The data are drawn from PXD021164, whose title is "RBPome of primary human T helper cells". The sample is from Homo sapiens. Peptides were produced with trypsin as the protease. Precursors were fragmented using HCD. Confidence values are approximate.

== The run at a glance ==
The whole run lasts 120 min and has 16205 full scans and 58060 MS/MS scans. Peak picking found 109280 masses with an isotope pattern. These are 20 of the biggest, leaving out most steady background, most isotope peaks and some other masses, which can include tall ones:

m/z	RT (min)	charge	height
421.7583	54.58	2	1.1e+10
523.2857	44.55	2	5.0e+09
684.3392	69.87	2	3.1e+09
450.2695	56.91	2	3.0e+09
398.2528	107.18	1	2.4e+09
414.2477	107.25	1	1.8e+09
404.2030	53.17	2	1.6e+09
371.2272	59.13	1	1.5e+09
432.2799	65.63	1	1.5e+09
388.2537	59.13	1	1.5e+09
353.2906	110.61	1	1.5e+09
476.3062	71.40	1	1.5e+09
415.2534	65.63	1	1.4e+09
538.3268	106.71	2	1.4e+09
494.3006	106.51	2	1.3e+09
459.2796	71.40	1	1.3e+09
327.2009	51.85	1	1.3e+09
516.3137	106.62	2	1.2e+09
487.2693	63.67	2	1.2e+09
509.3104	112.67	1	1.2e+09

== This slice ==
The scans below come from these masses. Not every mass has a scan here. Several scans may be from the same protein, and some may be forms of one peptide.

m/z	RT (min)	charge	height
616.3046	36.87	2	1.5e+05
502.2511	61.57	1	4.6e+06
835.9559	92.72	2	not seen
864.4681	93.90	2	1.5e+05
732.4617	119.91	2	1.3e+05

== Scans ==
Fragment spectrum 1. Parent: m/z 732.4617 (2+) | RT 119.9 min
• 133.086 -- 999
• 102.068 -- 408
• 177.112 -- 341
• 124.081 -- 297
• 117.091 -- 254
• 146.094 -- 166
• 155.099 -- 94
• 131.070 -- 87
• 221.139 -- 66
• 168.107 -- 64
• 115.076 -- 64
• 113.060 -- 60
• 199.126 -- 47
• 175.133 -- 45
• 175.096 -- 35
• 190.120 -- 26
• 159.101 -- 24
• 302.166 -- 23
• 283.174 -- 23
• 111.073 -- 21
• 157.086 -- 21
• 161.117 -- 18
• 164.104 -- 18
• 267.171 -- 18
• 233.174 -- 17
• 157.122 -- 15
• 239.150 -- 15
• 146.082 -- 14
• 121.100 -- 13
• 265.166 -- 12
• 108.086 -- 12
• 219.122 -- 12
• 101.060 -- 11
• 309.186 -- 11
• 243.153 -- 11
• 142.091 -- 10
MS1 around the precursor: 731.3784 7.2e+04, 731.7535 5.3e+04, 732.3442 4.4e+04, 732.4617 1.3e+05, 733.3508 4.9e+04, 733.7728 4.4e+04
Peaks accounted for: -
Interpretation: none found

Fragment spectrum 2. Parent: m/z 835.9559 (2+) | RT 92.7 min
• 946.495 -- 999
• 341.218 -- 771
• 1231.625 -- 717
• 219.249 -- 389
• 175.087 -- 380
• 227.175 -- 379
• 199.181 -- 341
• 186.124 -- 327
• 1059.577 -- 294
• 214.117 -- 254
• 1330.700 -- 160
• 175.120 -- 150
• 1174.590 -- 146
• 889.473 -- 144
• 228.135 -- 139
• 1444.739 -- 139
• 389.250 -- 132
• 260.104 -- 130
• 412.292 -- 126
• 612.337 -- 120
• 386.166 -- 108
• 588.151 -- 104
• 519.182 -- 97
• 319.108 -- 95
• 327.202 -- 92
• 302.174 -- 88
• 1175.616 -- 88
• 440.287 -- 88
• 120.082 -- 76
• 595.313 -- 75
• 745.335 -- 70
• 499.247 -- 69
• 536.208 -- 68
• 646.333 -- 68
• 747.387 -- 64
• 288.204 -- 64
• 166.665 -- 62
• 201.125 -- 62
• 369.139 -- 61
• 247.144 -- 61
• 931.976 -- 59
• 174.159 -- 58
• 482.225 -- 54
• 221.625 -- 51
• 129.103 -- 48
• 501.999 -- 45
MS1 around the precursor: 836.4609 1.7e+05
Peaks accounted for: y1 at 175.120 | y2 at 288.204 | y3 at 389.250 | y8 at 889.473 | y9 at 946.495 | y10 at 1059.577 | y12 at 1231.625 | y13 at 1330.700 | y14 at 1444.739 | b2 at 227.175 | b3 at 341.218 | b4 at 440.287 | b6 at 612.337 | b6-NH3 at 595.313 | a2 at 199.181 | a4 at 412.292 | int. NV-CO at 186.124 | int. TV at 201.125 | int. NV at 214.117 | int. LN at 228.135 | int. LNV at 327.202 | int. NVGD at 386.166
Interpretation: ILNVGDIGGNETVTLR
Confidence: secure
Lower-ranked matches: none

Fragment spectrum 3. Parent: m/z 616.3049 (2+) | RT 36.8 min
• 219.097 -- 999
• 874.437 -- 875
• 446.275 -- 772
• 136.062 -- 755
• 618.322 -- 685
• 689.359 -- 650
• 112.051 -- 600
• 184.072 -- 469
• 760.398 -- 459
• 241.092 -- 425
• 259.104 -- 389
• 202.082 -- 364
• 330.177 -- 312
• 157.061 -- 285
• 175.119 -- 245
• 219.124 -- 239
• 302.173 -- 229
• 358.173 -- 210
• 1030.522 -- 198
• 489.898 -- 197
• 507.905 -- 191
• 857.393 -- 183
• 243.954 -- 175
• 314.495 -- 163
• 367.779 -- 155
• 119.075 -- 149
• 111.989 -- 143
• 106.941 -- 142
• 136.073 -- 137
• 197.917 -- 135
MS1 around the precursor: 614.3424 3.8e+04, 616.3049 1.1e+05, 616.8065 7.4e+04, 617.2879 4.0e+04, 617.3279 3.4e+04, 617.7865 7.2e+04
Peaks accounted for: y1 at 175.119 | y4 at 446.275 | y6 at 618.322 | y7 at 689.359 | y8 at 760.398 | y9 at 874.437 | y11 at 1030.522 | b2 at 202.082 | b3 at 259.104 | b4 at 358.173 | b2-H2O at 184.072 | b3-H2O at 241.092 | a4 at 330.177
Interpretation: (cam)-GSGVNAAGDGTIR
Confidence: favoured
Lower-ranked matches: none

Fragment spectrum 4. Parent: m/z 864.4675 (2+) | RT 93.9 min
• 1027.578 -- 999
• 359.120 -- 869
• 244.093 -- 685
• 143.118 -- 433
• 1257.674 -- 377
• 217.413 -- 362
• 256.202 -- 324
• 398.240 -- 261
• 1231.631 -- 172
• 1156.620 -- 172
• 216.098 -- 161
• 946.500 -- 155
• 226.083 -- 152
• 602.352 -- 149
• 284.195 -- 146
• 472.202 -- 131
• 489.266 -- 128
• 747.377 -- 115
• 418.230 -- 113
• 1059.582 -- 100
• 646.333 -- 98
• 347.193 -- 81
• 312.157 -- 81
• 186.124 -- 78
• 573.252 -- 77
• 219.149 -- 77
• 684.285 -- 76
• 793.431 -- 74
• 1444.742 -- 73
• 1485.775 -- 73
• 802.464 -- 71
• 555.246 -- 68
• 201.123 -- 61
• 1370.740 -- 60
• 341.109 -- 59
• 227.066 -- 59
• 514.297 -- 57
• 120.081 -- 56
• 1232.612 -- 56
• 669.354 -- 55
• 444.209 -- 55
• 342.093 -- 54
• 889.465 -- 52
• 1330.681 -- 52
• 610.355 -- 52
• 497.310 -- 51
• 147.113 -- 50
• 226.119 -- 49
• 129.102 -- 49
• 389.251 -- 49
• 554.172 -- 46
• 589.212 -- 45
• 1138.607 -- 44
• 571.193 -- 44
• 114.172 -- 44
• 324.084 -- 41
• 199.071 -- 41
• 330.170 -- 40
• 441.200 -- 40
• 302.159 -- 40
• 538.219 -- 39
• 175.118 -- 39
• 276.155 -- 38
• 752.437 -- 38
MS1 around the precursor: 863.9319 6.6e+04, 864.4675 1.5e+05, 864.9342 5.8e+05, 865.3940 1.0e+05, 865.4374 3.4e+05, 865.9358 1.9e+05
Against scan 2, the neutral mass is about 57.02 Da heavier. Shared peaks include scan 2's y1, y3, y8, y9, y10, y12, y13 and y14. Moved by the same mass: scan 2's b2 to 284.195, b3 to 398.240, b4 to 497.310, b6 to 669.354.
Peaks accounted for: y1 at 175.118 | y3 at 389.251 | y8 at 889.465 | y9 at 946.500 | y10 at 1059.582 | y12 at 1231.631 | y13 at 1330.681 | y14 at 1444.742 | b2 at 284.195 | b3 at 398.240 | b4 at 497.310 | b6 at 669.354 | a1 at 143.118 | a2 at 256.202 | int. NETV at 444.209
Interpretation: (cam)-ILNVGDIGGNETVTLR
Confidence: favoured
Lower-ranked matches: none

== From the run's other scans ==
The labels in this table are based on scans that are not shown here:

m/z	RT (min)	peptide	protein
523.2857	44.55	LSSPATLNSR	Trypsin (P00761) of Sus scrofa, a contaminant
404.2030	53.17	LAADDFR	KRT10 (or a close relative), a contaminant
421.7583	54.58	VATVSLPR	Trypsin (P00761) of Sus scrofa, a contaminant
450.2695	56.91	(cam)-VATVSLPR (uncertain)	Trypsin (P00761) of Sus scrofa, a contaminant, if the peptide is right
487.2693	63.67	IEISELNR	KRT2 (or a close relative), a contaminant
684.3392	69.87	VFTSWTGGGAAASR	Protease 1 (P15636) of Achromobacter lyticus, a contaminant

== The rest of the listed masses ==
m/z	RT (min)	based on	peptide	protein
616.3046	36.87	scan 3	(cam)-GSGVNAAGDGTIR (uncertain)	TGM1, if the peptide is right
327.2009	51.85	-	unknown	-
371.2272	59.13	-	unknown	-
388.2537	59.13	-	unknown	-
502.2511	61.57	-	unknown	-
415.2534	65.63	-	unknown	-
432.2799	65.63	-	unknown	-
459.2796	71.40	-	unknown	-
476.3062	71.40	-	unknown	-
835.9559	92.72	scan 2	ILNVGDIGGNETVTLR	TGM1
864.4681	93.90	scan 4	(cam)-ILNVGDIGGNETVTLR (uncertain)	TGM1, if the peptide is right
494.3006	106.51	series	likely an ethoxylated polymer, in a series with steps of C2H4O	-
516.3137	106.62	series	likely an ethoxylated polymer, in a series with steps of C2H4O	-
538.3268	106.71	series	likely an ethoxylated polymer, in a series with steps of C2H4O	-
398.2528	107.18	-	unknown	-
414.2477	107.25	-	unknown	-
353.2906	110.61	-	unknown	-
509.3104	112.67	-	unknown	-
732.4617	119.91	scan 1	unknown	-